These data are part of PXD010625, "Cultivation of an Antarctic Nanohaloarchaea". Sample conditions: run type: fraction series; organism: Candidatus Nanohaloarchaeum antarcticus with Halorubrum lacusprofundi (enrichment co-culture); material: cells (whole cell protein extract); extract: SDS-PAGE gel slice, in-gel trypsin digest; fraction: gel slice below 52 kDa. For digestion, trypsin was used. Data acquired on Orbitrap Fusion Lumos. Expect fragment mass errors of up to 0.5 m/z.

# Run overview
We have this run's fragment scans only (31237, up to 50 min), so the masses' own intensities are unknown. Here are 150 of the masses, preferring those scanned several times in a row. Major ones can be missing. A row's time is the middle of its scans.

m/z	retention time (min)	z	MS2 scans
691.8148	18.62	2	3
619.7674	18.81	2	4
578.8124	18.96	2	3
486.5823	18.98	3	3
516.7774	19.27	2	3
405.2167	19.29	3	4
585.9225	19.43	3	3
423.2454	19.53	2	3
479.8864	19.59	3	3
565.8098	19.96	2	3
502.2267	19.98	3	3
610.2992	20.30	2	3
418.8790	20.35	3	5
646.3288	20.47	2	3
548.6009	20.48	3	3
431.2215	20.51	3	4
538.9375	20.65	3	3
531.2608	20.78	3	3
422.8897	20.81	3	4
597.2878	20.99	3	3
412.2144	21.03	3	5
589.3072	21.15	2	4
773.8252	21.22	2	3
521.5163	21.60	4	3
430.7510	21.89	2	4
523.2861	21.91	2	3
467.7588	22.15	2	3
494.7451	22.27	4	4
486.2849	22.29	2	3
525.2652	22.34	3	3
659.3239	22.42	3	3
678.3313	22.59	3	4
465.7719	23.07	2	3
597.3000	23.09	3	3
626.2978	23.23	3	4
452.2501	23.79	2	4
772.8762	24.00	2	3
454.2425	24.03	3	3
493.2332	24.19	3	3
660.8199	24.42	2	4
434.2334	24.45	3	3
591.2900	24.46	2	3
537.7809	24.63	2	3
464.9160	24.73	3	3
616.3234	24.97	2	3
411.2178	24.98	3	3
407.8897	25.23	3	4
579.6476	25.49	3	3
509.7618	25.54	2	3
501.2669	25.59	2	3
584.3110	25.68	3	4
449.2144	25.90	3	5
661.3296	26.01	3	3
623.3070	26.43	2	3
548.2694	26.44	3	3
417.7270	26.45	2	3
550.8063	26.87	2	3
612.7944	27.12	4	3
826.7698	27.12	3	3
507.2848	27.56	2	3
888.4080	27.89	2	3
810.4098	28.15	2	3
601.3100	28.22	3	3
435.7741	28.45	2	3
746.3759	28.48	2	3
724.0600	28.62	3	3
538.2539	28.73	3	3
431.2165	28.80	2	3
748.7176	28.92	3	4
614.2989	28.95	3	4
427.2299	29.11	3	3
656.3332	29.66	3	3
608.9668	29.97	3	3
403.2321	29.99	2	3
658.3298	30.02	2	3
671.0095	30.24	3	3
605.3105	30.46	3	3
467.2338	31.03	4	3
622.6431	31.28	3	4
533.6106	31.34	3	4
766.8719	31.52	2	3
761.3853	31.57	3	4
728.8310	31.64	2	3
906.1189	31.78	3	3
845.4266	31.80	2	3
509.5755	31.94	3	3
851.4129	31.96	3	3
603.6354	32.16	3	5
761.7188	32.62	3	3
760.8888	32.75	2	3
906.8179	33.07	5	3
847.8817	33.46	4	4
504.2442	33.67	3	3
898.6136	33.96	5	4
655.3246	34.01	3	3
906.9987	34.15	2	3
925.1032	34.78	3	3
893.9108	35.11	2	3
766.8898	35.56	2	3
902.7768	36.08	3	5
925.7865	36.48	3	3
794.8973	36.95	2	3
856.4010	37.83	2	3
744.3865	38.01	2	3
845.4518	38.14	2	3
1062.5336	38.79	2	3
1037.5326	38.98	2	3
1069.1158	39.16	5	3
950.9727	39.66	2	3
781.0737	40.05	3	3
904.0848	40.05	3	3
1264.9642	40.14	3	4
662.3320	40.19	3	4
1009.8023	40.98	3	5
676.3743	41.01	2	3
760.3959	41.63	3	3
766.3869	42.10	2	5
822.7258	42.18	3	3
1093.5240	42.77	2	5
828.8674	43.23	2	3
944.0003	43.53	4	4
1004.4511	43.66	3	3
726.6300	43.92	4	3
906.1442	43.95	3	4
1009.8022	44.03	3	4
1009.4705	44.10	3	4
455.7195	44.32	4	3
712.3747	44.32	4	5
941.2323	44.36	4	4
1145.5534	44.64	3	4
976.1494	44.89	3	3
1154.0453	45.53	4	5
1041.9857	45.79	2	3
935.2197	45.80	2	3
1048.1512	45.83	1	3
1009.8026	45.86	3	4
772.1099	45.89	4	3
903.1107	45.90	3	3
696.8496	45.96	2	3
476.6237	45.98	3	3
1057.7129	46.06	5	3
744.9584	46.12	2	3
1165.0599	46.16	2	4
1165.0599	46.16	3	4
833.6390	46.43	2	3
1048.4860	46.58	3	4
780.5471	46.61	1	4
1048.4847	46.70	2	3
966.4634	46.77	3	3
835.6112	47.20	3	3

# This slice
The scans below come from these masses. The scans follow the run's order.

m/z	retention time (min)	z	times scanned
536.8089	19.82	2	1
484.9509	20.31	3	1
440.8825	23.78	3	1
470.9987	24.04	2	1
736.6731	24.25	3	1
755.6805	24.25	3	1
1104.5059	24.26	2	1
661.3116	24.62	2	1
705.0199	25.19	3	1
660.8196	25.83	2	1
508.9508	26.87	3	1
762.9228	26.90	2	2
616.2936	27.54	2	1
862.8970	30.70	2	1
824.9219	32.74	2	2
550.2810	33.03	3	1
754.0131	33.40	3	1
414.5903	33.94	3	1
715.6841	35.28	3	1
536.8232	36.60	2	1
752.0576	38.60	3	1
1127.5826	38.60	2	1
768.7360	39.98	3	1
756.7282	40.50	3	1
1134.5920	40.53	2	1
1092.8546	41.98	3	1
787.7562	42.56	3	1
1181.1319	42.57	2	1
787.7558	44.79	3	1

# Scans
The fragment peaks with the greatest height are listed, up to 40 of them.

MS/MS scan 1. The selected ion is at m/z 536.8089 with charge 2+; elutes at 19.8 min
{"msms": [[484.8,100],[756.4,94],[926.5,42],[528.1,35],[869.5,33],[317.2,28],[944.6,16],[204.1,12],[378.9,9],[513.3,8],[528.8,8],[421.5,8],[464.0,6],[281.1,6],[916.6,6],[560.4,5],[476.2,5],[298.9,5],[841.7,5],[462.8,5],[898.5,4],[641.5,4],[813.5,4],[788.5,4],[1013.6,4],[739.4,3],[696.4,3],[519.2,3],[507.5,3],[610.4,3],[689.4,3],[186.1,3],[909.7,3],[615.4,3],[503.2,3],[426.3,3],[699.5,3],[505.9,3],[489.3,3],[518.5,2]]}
Putative peptide: RKVEAGDLGK (prob. 0.99)
Annotation: 186.1 y2-H2O; 204.1 y2; 317.2 y3; 378.9 b7++; 489.3 y5; 513.3 b4; 528.1 prec-H2O++; 560.4 y6; 641.5 b6; 689.4 y7; 739.4 b7-NH3; 756.4 b7; 788.5 y8; 869.5 b8; 916.6 y9; 926.5 b9

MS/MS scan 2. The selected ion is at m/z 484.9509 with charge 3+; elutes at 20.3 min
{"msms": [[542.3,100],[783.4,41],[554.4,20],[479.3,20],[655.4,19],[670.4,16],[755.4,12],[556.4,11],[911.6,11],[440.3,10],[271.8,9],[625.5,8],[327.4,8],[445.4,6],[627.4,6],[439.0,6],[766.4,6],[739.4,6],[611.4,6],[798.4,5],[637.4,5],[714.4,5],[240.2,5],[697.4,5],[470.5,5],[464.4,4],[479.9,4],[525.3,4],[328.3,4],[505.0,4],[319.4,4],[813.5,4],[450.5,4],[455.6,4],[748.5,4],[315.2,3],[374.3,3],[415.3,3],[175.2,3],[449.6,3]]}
Putative peptide: RAVLNTQKPAAQR (prob. 0.99)
Annotation: 175.2 y1; 271.8 y5++; 327.4 y6-NH3++ or b3; 374.3 y3; 440.3 b4; 445.4 y4; 450.5 y8++; 479.3 prec-H2O+++; 505.0 b9++; 525.3 y5-NH3; 542.3 y5; 554.4 b5; 637.4 b6-H2O; 655.4 b6; 670.4 y6; 755.4 a7; 766.4 b7-NH3; 783.4 b7; 798.4 y7; 911.6 b8

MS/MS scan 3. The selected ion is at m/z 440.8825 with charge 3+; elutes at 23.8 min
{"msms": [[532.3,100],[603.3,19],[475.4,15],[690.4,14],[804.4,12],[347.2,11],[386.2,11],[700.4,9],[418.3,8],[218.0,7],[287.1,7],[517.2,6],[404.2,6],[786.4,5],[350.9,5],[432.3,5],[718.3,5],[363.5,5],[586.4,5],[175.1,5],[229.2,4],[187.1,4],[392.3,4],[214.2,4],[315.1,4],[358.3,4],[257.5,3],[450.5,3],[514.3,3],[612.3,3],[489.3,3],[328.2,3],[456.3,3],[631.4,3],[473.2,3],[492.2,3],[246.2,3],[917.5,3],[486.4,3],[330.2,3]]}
Putative peptide: GC[+57.0215]SVINSAGGATAR (prob. 0.99)
Annotation: 175.1 y1; 218.0 b2; 246.2 y2; 287.1 b3-H2O; 330.2 y3-NH3; 347.2 y3; 386.2 b4-H2O or b8-H2O++; 404.2 b4; 418.3 y4; 475.4 y5; 489.3 a5; 514.3 y6-H2O; 517.2 b5; 532.3 y6; 603.3 y7; 631.4 b6; 690.4 y8; 700.4 b7-H2O; 718.3 b7; 786.4 y9-H2O; 804.4 y9; 917.5 y10

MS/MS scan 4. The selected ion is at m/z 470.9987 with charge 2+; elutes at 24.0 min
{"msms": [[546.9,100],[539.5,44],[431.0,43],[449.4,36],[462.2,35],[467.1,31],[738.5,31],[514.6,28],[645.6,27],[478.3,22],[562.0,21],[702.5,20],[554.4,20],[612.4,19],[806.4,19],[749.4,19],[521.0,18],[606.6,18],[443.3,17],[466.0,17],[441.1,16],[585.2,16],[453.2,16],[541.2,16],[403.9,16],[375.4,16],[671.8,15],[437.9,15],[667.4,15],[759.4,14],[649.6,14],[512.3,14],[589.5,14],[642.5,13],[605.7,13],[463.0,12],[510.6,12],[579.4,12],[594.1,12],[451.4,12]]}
Putative peptide: no confident match

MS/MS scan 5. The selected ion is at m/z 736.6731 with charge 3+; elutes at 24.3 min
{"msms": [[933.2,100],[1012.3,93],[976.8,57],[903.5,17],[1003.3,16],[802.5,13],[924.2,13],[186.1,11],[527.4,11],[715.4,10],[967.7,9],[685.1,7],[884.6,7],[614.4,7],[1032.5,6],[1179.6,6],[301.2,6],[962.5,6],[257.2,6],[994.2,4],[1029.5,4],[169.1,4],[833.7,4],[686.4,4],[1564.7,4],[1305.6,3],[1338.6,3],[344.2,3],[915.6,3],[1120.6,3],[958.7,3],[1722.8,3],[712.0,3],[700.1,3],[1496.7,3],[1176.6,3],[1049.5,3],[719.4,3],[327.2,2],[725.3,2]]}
Putative peptide: GQASPTSREDFETSTSPEGPK (prob. 0.99)
Annotation: 169.1 b2-NH3; 186.1 b2; 257.2 b3; 301.2 y3; 327.2 b4-NH3; 344.2 b4; 527.4 y5; 614.4 y6; 715.4 y7; 802.5 y8; 884.6 y16++; 903.5 y9; 924.2 y17-H2O++; 933.2 y17++; 967.7 y18-H2O++; 976.8 y18++; 1003.3 y19-H2O++; 1012.3 y19++; 1029.5 b10; 1032.5 y10; 1176.6 b11; 1179.6 y11; 1305.6 b12

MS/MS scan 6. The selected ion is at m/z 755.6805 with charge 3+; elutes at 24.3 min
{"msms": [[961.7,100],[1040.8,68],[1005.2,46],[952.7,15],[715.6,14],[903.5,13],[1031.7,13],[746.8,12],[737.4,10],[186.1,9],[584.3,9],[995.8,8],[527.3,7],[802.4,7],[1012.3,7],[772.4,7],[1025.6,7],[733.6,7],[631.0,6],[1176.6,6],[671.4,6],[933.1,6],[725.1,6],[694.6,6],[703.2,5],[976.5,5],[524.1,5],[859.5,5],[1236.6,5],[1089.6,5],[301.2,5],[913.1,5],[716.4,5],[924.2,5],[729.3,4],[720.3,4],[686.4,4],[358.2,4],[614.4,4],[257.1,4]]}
Against scan 5, the neutral mass is about 57.02 Da heavier. Shared peaks include that scan's b3, b11, y3, y5, y6, y7, y8 and y9. Shifted by that mass, divided by the ion's charge: that scan's y10 to 1089.6, y11 to 1236.6, y16++ to 913.1, y17++ to 961.7, y18++ to 1005.2.
Putative peptide: GQASPTSREDFE[+57.0215]TSTSPEGPK (prob. 0.65) / GQASPTSRED[+57.0215]FETSTSPEGPK (prob. 0.05)
The peaks do not settle the modification site.
Annotation for the leading candidate: 186.1 b2; 257.1 b3; 301.2 y3; 358.2 y7++; 527.3 y5; 614.4 y6; 715.6 y7; 716.4 y7 13C; 802.4 y8; 903.5 y9; 913.1 y16++; 952.7 y17-H2O++; 961.7 y17++; 1005.2 y18++; 1031.7 y19-H2O++; 1040.8 y19++; 1089.6 y10; 1176.6 b11; 1236.6 y11

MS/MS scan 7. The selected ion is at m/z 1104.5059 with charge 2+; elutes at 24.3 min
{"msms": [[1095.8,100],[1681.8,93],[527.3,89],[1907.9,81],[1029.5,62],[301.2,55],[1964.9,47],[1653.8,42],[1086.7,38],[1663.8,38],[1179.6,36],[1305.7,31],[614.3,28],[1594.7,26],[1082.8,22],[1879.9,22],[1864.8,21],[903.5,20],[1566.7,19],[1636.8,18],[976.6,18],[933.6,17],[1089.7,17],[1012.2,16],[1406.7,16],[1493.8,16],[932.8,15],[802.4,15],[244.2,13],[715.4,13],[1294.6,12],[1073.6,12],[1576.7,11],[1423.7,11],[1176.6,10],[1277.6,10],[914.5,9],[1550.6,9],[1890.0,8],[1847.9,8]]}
Same neutral mass as scan 5, at another charge and at about the same time. Shared peaks include scan 5's y6, y7, y8, y9, y11, y17++, y18++ and y19++.
Putative peptide: GQASPTSREDFETSTSPEGPK (prob. 0.99)
Annotation: 244.2 y2; 301.2 y3; 527.3 y5; 614.3 y6; 715.4 y7; 802.4 y8; 903.5 y9; 914.5 b9; 932.8 y17++; 976.6 y18++; 1012.2 y19++; 1029.5 b10; 1095.8 prec-H2O++; 1176.6 b11; 1179.6 y11; 1277.6 y12-NH3 or a12; 1294.6 y12; 1305.7 b12; 1406.7 b13; 1423.7 y13; 1493.8 b14; 1566.7 a15; 1576.7 b15-H2O; 1594.7 b15; 1653.8 a16; 1663.8 b16-H2O; 1681.8 b16; 1847.9 y17-NH3; 1864.8 y17; 1879.9 a18; 1907.9 b18; 1964.9 b19

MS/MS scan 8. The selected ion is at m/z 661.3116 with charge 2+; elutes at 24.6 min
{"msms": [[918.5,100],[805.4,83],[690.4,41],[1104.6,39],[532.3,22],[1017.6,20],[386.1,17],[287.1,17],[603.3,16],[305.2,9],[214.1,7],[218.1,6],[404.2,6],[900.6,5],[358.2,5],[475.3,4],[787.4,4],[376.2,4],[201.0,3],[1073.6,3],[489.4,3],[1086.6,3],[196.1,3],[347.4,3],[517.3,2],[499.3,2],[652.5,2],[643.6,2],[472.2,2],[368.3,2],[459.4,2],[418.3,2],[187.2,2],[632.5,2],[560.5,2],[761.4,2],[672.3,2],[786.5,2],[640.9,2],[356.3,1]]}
Against scan 3, the neutral mass is about 0.98 Da heavier. Shared peaks include scan 3's b4, b5, y3, y4, y5, y6, y7 and y8.
Putative peptide: GC[+57.0215]SVIN[+0.9840]SAGGATAR (prob. 0.99)
Annotation: 201.0 b2-NH3; 218.1 b2; 287.1 b3-H2O; 305.2 b3; 347.4 y3; 376.2 a4; 386.1 b4-H2O; 404.2 b4; 418.3 y4; 475.3 y5; 489.4 a5; 499.3 b5-H2O; 517.3 b5; 532.3 y6; 603.3 y7; 652.5 prec-H2O++; 690.4 y8; 787.4 y9-H2O; 805.4 y9; 900.6 y10-H2O; 918.5 y10; 1017.6 y11; 1086.6 y12-H2O; 1104.6 y12

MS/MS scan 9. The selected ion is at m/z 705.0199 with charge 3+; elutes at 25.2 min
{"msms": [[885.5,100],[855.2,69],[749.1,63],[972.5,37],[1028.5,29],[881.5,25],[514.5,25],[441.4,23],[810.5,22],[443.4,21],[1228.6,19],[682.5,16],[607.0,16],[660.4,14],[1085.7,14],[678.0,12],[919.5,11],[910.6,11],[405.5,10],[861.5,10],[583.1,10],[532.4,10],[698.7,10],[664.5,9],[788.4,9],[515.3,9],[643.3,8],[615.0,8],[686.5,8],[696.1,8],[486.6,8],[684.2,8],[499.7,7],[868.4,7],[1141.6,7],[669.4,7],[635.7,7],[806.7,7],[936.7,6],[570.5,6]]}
Putative peptide: RLDEPAQAM[+15.9949]LSPQQSAQAR (prob. 0.99)
Annotation: 441.4 b8++; 443.4 y8++; 532.4 y5; 615.0 b11++; 643.3 y6-NH3 or y12-H2O++; 660.4 y6; 682.5 b6; 788.4 y7; 810.5 b7; 861.5 b16-H2O++; 868.4 y8-NH3; 881.5 b8; 885.5 y8; 972.5 y9; 1028.5 b9; 1085.7 y10; 1141.6 b10; 1228.6 b11

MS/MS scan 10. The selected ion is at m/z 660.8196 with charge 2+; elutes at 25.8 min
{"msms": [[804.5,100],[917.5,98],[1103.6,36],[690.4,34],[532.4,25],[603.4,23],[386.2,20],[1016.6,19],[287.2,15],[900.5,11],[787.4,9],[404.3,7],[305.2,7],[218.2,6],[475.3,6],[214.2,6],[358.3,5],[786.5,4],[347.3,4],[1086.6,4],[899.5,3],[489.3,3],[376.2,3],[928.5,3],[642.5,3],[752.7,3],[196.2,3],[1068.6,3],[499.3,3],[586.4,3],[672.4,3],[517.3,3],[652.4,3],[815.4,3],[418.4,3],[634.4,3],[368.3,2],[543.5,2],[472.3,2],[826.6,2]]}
The same neutral mass as scan 3, at another charge, but 2 min later. Recurring here: that scan's y3, y4, y5, y6, y7, y8, y9 and y10.
Putative peptide: GC[+57.0215]SVINSAGGATAR (prob. 0.99)
Annotation: 218.2 b2; 287.2 b3-H2O; 305.2 b3; 347.3 y3; 376.2 a4; 386.2 b4-H2O; 404.3 b4; 418.4 y4; 475.3 y5; 489.3 a5; 499.3 b5-H2O; 517.3 b5; 532.4 y6; 586.4 y7-NH3; 603.4 y7; 672.4 y8-H2O; 690.4 y8; 786.5 y9-H2O; 787.4 y9-NH3; 804.5 y9; 899.5 y10-H2O; 900.5 y10-NH3; 917.5 y10; 1016.6 y11; 1086.6 y12-NH3; 1103.6 y12

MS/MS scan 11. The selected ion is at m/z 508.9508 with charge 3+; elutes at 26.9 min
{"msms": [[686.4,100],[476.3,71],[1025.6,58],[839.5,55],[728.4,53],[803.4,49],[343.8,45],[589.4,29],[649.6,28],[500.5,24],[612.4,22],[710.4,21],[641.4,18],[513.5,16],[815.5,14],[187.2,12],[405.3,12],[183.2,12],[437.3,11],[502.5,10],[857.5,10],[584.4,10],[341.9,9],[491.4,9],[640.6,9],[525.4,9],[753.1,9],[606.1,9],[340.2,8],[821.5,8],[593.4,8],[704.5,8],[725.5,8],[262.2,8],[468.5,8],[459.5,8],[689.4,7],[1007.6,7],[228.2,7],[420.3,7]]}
Putative peptide: GGLSGKPIEPIATER (prob. 0.99)
Annotation: 228.2 b3; 343.8 y6++; 405.3 y3; 420.3 b9++; 476.3 y4; 500.5 b6; 513.5 y9++; 525.4 b11++; 589.4 y5; 606.1 y11++; 640.6 y12-H2O++; 649.6 y12++; 686.4 y6; 710.4 b8; 725.5 y14-H2O++; 815.5 y7; 821.5 b9-H2O; 839.5 b9; 1007.6 y9-H2O; 1025.6 y9

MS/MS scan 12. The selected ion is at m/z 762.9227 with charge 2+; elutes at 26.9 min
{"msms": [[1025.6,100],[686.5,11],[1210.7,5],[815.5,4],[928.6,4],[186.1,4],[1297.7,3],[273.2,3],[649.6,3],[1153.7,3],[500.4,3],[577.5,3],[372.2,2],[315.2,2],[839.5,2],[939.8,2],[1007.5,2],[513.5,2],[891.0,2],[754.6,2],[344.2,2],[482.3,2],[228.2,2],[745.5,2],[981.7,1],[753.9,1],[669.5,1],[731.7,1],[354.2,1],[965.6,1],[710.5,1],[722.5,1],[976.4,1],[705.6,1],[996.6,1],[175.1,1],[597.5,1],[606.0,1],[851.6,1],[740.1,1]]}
Same neutral mass as scan 11, in a different charge state and at about the same time. Recurring here: scan 11's b6, b8, b9, y6, y7, y9, y9++ and y12++.
Putative peptide: GGLSGKPIEPIATER (prob. 0.99)
Annotation: 175.1 y1; 228.2 b3; 315.2 b4; 354.2 b5-H2O; 372.2 b5; 482.3 b6-H2O; 500.4 b6; 513.5 y9++; 577.5 y10++; 649.6 y12++; 686.5 y6; 710.5 b8; 815.5 y7; 839.5 b9; 928.6 y8; 1007.5 y9-H2O; 1025.6 y9; 1153.7 y10; 1210.7 y11; 1297.7 y12

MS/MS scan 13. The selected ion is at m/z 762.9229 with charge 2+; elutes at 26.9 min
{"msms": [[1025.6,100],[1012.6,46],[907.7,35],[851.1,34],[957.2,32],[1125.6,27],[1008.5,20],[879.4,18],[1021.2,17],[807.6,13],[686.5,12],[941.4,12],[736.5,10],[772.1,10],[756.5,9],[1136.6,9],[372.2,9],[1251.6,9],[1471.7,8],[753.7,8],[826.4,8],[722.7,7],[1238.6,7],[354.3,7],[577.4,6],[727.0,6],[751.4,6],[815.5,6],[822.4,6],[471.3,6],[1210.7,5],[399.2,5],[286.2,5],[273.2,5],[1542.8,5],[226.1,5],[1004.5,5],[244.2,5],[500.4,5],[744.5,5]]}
The same precursor as scan 12 and at about the same time. The peaks in common include that scan's b5, b6, y6, y7, y9, y10++ and y11.
Putative peptide: GGLSGKPIEPIATER (prob. 0.90)
Annotation: 286.2 y2-H2O; 354.3 b5-H2O; 372.2 b5; 399.2 y7-H2O++; 500.4 b6; 577.4 y10++; 686.5 y6; 815.5 y7; 822.4 b9-NH3; 1008.5 y9-NH3; 1025.6 y9; 1136.6 y10-NH3; 1210.7 y11

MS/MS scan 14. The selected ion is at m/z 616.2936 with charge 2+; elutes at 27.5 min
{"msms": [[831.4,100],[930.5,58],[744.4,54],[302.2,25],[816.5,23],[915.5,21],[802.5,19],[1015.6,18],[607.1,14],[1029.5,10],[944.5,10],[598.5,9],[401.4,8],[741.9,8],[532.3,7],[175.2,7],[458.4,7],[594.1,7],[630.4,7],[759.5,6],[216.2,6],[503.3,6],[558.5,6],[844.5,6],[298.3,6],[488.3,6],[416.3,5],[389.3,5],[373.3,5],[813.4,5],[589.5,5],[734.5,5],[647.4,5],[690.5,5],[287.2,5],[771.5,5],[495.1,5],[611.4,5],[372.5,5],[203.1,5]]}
Putative peptide: SDVVSPDELDR (prob. 0.98)
Annotation: 203.1 b2; 302.2 b3; 373.3 a4; 401.4 b4; 416.3 y7++; 488.3 b5; 532.3 y4; 607.1 prec-H2O++; 647.4 y5; 744.4 y6; 813.4 y7-H2O; 831.4 y7; 930.5 y8; 1029.5 y9

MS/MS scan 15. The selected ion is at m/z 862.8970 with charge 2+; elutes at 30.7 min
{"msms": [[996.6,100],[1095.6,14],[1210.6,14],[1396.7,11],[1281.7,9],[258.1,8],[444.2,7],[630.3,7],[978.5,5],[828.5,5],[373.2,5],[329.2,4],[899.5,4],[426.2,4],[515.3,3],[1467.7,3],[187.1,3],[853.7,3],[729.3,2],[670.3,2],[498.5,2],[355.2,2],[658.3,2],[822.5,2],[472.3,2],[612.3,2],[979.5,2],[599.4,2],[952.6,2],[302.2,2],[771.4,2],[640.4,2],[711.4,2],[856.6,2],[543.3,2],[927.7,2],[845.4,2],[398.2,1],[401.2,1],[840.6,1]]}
Putative peptide: DAAADADVPAGTAFNYR (prob. 0.99)
Annotation: 187.1 b2; 258.1 b3; 329.2 b4; 426.2 b5-H2O; 444.2 b5; 515.3 b6; 599.4 y4; 612.3 b7-H2O; 630.3 b7; 670.3 y5; 711.4 b8-H2O; 729.3 b8; 771.4 y6; 828.5 y7; 899.5 y8; 978.5 y9-H2O; 996.6 y9; 1095.6 y10; 1210.6 y11; 1281.7 y12; 1396.7 y13; 1467.7 y14

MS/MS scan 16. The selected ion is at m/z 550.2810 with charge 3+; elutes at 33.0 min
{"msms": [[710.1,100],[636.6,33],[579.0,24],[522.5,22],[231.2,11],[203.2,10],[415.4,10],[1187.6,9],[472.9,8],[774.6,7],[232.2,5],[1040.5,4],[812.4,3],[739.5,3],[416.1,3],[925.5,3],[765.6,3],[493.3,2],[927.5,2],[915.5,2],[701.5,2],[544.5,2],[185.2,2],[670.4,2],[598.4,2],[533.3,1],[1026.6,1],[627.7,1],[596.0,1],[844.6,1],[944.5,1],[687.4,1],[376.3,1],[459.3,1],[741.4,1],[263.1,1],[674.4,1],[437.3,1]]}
Putative peptide: TEFDIVDAAAIRDGR (prob. 0.99)
Annotation: 203.2 a2; 231.2 b2; 415.4 y8++; 493.3 b4; 522.5 y10++; 579.0 y11++; 636.6 y12++; 710.1 y13++; 765.6 y14-H2O++; 774.6 y14++; 812.4 y8-NH3; 927.5 y9-NH3

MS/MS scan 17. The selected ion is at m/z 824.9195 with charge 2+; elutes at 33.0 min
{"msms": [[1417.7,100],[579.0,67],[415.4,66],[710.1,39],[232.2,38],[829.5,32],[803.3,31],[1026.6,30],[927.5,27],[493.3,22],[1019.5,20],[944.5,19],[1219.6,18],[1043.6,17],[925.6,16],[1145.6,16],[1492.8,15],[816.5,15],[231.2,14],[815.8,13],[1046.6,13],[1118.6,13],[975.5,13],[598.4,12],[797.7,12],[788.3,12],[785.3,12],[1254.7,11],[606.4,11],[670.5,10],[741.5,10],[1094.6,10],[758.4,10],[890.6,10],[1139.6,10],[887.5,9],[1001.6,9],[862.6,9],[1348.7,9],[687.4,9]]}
Same neutral mass as scan 16, in a different charge state and at about the same time. Recurring here: that scan's b2, b4, y8++, y11++ and y13++.
Putative peptide: TEFDIVDAAAIRDGR (prob. 0.99)
Annotation: 231.2 b2; 232.2 y2; 415.4 y8++; 493.3 b4; 579.0 y11++; 598.4 y5-H2O; 606.4 b5; 670.5 y6-NH3; 687.4 y6 or b6-H2O; 710.1 y13++; 741.5 y7-NH3; 758.4 y7; 815.8 prec-H2O++; 829.5 y8; 927.5 y9-NH3; 944.5 y9; 1026.6 y10-NH3; 1043.6 y10; 1118.6 a11; 1139.6 y11-NH3; 1254.7 y12-NH3; 1417.7 b13

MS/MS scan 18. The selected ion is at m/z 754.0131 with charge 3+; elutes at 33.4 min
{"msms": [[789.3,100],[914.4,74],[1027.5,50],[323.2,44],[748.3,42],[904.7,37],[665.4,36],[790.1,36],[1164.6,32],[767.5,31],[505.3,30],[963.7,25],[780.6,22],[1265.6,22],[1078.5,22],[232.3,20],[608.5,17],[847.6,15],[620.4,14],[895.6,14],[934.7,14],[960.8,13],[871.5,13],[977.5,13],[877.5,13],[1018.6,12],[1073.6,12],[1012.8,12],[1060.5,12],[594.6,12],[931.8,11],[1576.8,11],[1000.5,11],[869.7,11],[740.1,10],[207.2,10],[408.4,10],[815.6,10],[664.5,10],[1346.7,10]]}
Putative peptide: QPNLDDPSQTHLFFDTGDGR (prob. 0.99)
Annotation: 232.3 y2; 323.2 b3-NH3; 505.3 y5; 608.5 b11-H2O++; 620.4 y6; 748.3 prec-H2O+++; 767.5 y7; 780.6 y14-H2O++ or b7; 789.3 y14++; 869.7 b15-H2O++; 895.6 y16-H2O++; 904.7 y16++; 914.4 y8; 960.8 y17++; 977.5 b9-H2O; 1027.5 y9; 1078.5 b10-H2O; 1164.6 y10; 1265.6 y11; 1346.7 b12

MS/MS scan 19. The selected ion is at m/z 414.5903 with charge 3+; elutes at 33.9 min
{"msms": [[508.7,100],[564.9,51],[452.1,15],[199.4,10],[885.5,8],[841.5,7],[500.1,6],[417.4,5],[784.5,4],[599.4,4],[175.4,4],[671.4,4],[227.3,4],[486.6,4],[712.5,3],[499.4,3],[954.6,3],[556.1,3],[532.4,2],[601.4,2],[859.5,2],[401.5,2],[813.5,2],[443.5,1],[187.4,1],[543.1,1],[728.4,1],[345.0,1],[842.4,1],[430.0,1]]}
Putative peptide: unassigned

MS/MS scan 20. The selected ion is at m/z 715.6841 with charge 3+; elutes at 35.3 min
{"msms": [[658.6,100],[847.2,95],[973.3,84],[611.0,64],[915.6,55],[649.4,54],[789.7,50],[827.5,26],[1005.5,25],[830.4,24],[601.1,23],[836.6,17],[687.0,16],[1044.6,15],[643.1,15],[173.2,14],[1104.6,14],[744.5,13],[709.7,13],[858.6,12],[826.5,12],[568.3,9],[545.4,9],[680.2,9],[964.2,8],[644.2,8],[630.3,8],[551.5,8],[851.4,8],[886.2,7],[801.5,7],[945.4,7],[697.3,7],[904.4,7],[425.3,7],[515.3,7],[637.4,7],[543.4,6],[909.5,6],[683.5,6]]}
Putative peptide: SLDHDFDDRWAELAVVTR (prob. 0.99)
Annotation: 173.2 a2; 425.3 a4; 545.4 y5; 551.5 b9++; 568.3 b5; 601.1 y10++; 611.0 y15+++; 649.4 y16+++ or y11-H2O++; 658.6 y6 or y11++; 680.2 b11++; 687.0 y17+++; 697.3 b6-H2O; 709.7 prec-H2O+++; 744.5 b12++; 789.7 y13++; 827.5 b14-H2O++; 830.4 b7; 836.6 b14++; 847.2 y14++; 858.6 y8; 886.2 b15++; 915.6 y15++; 945.4 b8; 964.2 y16-H2O++; 973.3 y16++; 1044.6 y9

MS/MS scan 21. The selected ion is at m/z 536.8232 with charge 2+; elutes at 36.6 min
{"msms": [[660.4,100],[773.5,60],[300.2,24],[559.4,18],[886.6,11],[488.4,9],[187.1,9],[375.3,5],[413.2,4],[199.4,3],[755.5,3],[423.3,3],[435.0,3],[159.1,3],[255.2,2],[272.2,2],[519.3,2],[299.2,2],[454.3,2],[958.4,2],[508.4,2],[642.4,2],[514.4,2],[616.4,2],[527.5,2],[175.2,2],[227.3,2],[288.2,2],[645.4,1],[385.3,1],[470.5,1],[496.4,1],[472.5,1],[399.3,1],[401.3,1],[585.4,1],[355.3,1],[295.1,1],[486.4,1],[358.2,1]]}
Putative peptide: DALITALSIR (prob. 0.99)
Annotation: 159.1 a2; 175.2 y1; 187.1 b2; 272.2 a3; 288.2 y2; 300.2 b3; 375.3 y3; 413.2 b4; 435.0 y8-H2O++; 488.4 y4; 514.4 b5; 559.4 y5; 585.4 b6; 660.4 y6; 755.5 y7-H2O; 773.5 y7; 886.6 y8

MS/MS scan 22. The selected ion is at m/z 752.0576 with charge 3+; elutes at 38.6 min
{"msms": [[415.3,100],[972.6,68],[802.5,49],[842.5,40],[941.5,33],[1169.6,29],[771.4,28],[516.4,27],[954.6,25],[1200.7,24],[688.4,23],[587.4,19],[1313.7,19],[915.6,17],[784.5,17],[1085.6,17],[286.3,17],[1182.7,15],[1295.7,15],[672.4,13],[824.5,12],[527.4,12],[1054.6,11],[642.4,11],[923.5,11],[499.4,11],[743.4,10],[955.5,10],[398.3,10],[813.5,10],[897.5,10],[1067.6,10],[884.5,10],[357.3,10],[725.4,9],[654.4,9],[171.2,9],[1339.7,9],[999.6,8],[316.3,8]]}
Putative peptide: AVDAGLDEAVLDIGLNTATPGNK (prob. 0.99)
Annotation: 171.2 b2; 286.3 b3; 357.3 b4; 398.3 y4-NH3; 415.3 y4; 499.4 a6 or y5-NH3; 516.4 y5; 527.4 b6; 587.4 y6; 642.4 b7; 688.4 y7; 771.4 b8; 802.5 y8; 824.5 b9-H2O; 842.5 b9; 897.5 y9-H2O; 915.6 y9; 923.5 b10-H2O; 941.5 b10; 954.6 y10-H2O; 972.6 y10; 1054.6 b11; 1085.6 y11; 1169.6 b12; 1182.7 y12-H2O; 1200.7 y12; 1295.7 y13-H2O; 1313.7 y13; 1339.7 b14

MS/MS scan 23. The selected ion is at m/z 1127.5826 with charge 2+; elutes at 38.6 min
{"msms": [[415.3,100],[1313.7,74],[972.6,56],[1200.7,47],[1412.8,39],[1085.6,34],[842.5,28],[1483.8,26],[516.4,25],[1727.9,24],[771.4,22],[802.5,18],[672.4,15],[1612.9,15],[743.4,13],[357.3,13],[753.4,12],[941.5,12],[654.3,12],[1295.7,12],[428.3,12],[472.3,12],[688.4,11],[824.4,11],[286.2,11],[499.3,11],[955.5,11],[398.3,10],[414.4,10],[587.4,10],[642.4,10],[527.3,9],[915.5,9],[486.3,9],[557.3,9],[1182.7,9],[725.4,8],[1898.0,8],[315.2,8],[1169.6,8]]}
Same neutral mass as scan 22, in a different charge state and at about the same time. The peaks in common include scan 22's y6, y7, y8, y9, y10, y11, y12 and y13.
Putative peptide: AVDAGLDEAVLDIGLNTATPGNK (prob. 0.99)
Annotation: 286.2 b3; 357.3 b4; 398.3 y4-NH3; 414.4 b5; 415.3 y4; 499.3 a6 or y5-NH3; 516.4 y5; 527.3 b6; 587.4 y6; 642.4 b7; 688.4 y7; 743.4 a8; 753.4 b8-H2O; 771.4 b8; 802.5 y8; 824.4 b9-H2O; 842.5 b9; 915.5 y9; 941.5 b10; 955.5 y10-NH3; 972.6 y10; 1085.6 y11; 1169.6 b12; 1182.7 y12-H2O; 1200.7 y12; 1295.7 y13-H2O; 1313.7 y13; 1412.8 y14; 1483.8 y15; 1612.9 y16; 1727.9 y17; 1898.0 y19

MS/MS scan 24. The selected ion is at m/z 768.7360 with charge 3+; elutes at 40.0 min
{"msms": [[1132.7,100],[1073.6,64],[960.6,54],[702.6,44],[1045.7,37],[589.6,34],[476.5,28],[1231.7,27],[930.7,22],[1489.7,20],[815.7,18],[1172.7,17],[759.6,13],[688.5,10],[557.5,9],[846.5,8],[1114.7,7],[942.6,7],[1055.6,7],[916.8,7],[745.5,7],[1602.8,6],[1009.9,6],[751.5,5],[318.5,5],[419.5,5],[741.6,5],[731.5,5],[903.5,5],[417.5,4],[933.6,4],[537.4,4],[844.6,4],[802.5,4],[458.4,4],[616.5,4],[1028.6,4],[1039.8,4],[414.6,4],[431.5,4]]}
Putative peptide: KAEEVMASGGLVSDDIIIGMLR (prob. 0.99)
Annotation: 419.5 y3; 476.5 y4; 537.4 b11++; 557.5 b5; 589.6 y5; 616.5 y11++; 688.5 b6; 702.6 y6; 731.5 a7; 741.6 b7-H2O; 745.5 b15++; 759.6 b7; 815.7 y7; 846.5 b8; 903.5 b9; 930.7 y8; 942.6 b10-H2O; 960.6 b10; 1028.6 y9-NH3; 1045.7 y9; 1055.6 b11-H2O; 1073.6 b11; 1114.7 y10-H2O; 1132.7 y10; 1172.7 b12; 1231.7 y11; 1489.7 b15; 1602.8 b16

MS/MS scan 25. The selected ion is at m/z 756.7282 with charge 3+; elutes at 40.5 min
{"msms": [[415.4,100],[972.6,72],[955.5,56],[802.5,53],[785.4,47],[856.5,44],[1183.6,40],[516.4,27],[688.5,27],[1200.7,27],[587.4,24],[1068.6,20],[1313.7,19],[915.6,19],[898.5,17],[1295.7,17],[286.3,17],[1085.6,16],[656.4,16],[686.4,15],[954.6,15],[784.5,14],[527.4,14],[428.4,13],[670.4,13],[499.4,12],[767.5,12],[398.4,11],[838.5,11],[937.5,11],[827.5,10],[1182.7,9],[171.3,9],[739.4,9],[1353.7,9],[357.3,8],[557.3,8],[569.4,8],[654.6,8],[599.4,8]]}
Putative peptide: unknown

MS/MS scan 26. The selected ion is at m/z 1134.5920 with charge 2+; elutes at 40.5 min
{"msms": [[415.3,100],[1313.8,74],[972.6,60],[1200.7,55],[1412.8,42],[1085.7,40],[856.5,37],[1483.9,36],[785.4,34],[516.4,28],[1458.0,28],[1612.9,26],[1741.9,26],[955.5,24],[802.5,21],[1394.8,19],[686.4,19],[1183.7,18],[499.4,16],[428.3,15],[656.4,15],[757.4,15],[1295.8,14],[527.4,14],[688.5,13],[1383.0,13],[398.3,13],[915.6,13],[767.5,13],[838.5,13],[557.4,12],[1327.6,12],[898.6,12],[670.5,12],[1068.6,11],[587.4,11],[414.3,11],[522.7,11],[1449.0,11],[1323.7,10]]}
Putative peptide: no reliable match

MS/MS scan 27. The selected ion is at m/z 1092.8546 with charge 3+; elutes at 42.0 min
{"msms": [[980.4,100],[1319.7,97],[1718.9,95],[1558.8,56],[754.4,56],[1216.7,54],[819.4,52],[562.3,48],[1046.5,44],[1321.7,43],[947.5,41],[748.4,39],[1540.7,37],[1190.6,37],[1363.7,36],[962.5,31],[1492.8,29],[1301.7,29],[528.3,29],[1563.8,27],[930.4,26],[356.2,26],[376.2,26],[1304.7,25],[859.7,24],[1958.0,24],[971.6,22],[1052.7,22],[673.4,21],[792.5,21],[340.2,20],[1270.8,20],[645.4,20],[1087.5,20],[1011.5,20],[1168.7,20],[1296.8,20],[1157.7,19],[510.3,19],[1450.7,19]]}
Putative peptide: TPGGGSAPEPEPIEPAAPEEFGLVQAWWGDGK (prob. 0.90)
Annotation: 376.2 y4; 510.3 b7-H2O; 528.3 b7; 562.3 y5; 748.4 y6; 754.4 b9; 819.4 y7; 930.4 y8-NH3; 947.5 y8; 962.5 b11-H2O; 980.4 b11; 1046.5 y9; 1190.6 b13; 1216.7 y11; 1301.7 b14-H2O; 1319.7 b14; 1363.7 y12; 1492.8 y13; 1540.7 b17-H2O; 1558.8 b17; 1718.9 y15; 1958.0 y18

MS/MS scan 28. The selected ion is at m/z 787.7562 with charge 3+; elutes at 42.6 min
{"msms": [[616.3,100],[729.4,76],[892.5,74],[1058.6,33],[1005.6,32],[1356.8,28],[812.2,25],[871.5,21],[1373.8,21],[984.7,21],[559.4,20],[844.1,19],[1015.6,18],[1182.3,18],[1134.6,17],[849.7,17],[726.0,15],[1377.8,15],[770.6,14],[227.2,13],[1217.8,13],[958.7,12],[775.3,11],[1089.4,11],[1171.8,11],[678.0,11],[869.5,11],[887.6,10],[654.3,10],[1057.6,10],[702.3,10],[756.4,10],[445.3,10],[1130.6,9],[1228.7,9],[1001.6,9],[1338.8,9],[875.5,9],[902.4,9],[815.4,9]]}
Putative peptide: ILVESLTDIDQELYLGAVVDR (prob. 0.99)
Annotation: 227.2 b2; 559.4 y5; 616.3 y6; 729.4 y7; 756.4 b7; 871.5 b8; 875.5 y8-NH3; 892.5 y8; 984.7 b9; 1005.6 y9; 1134.6 y10; 1338.8 b12-H2O; 1356.8 b12; 1377.8 y12

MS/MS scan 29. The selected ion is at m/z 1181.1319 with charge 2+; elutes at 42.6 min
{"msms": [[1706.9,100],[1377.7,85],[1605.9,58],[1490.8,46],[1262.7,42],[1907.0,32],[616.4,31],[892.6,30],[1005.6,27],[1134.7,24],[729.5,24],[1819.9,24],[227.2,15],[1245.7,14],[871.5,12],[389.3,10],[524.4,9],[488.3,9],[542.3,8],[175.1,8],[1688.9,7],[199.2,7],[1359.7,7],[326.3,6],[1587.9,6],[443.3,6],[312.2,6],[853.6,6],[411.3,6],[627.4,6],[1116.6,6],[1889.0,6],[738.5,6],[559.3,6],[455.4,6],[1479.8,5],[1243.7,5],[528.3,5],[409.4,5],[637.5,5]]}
Same neutral mass as scan 28, at another charge and at about the same time. The peaks in common include that scan's b8, y5, y6, y7, y8, y9, y10 and y12.
Putative peptide: ILVESLTDIDQELYLGAVVDR (prob. 0.99)
Annotation: 175.1 y1; 199.2 a2; 227.2 b2; 326.3 b3; 389.3 y3; 455.4 b4; 488.3 y4; 524.4 b5-H2O; 542.3 b5; 559.3 y5; 616.4 y6; 627.4 a6; 637.5 b6-H2O; 729.5 y7; 738.5 b7-H2O; 853.6 b8-H2O; 871.5 b8; 892.6 y8; 1005.6 y9; 1116.6 y10-H2O; 1134.7 y10; 1245.7 y11-NH3; 1262.7 y11; 1359.7 y12-H2O; 1377.7 y12; 1490.8 y13; 1587.9 y14-H2O; 1605.9 y14; 1688.9 y15-H2O; 1706.9 y15; 1819.9 y16; 1889.0 y17-H2O; 1907.0 y17

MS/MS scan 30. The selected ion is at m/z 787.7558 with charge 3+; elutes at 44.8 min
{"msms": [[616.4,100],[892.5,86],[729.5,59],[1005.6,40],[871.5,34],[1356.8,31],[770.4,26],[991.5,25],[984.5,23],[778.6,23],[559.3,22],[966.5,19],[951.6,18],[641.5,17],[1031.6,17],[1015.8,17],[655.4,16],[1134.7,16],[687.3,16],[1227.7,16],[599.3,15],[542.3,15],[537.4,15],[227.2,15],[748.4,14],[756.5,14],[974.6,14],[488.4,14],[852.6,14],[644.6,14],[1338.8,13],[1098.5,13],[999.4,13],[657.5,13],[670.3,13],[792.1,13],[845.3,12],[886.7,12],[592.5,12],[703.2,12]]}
Same precursor as scan 28, but 2 min later. The peaks in common include scan 28's b9, b12, y5, y6, y7, y8, y9 and y10.
Putative peptide: ILVESLTDIDQELYLGAVVDR (prob. 0.99)
Annotation: 227.2 b2; 488.4 y4; 542.3 b5; 559.3 y5; 599.3 y6-NH3; 616.4 y6; 655.4 b6; 729.5 y7; 756.5 b7; 871.5 b8; 892.5 y8; 966.5 b9-H2O; 984.5 b9; 1005.6 y9; 1134.7 y10; 1227.7 b11; 1338.8 b12-H2O; 1356.8 b12

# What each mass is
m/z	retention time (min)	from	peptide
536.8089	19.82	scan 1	RKVEAGDLGK
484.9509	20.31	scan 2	RAVLNTQKPAAQR
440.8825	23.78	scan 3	GC[+57.0215]SVINSAGGATAR
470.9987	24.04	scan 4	unknown
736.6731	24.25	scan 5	GQASPTSREDFETSTSPEGPK
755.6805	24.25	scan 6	GQASPTSREDFE[+57.0215]TSTSPEGPK (uncertain)
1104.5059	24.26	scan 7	GQASPTSREDFETSTSPEGPK
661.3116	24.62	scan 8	GC[+57.0215]SVIN[+0.9840]SAGGATAR
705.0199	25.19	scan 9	RLDEPAQAM[+15.9949]LSPQQSAQAR
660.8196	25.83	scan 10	GC[+57.0215]SVINSAGGATAR
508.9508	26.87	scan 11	GGLSGKPIEPIATER
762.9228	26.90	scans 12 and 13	GGLSGKPIEPIATER
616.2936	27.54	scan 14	SDVVSPDELDR
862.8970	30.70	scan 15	DAAADADVPAGTAFNYR
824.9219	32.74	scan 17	TEFDIVDAAAIRDGR
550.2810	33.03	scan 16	TEFDIVDAAAIRDGR
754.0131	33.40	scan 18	QPNLDDPSQTHLFFDTGDGR
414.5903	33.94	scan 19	unknown
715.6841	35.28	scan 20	SLDHDFDDRWAELAVVTR
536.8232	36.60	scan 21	DALITALSIR
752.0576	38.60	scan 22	AVDAGLDEAVLDIGLNTATPGNK
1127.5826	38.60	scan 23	AVDAGLDEAVLDIGLNTATPGNK
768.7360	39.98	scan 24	KAEEVMASGGLVSDDIIIGMLR
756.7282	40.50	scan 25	unknown
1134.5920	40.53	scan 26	unknown
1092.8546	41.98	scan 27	TPGGGSAPEPEPIEPAAPEEFGLVQAWWGDGK
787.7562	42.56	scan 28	ILVESLTDIDQELYLGAVVDR
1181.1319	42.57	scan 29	ILVESLTDIDQELYLGAVVDR
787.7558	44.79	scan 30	ILVESLTDIDQELYLGAVVDR